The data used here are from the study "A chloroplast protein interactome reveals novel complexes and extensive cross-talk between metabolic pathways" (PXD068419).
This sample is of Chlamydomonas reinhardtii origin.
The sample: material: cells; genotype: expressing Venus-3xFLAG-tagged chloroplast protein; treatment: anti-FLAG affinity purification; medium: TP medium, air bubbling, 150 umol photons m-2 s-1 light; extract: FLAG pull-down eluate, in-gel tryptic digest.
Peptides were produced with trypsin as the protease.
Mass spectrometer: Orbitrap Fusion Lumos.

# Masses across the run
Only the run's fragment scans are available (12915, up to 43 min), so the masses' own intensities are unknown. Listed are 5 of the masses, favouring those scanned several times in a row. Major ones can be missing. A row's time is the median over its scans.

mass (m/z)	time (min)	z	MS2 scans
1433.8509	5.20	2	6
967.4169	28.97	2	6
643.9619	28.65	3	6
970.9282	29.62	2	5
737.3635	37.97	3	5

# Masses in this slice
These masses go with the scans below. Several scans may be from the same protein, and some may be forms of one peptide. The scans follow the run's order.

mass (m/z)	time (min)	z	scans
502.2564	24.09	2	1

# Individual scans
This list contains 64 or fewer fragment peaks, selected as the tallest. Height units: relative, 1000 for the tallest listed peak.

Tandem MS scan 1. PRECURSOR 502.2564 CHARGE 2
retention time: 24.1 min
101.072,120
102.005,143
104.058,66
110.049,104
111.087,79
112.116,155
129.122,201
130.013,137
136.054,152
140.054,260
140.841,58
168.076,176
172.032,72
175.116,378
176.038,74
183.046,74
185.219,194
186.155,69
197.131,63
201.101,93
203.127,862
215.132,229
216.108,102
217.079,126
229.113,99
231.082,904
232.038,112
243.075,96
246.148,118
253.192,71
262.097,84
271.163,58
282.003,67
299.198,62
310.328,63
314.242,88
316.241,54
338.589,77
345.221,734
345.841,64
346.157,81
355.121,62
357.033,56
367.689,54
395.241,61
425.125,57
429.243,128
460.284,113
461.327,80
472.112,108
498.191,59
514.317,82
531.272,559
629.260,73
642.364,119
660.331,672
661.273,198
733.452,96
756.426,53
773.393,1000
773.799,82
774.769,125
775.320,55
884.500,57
Assignments: 175.116 (y1); 246.148 (y2); 345.221 (y3); 531.272 (y5); 660.331 (y6); 773.393 (y7)
Candidates, best first:
#1 TELEADVAR (prob. 99%)

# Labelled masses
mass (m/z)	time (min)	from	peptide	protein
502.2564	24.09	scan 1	TELEADVAR	Midasin (A0A2K3DWG3)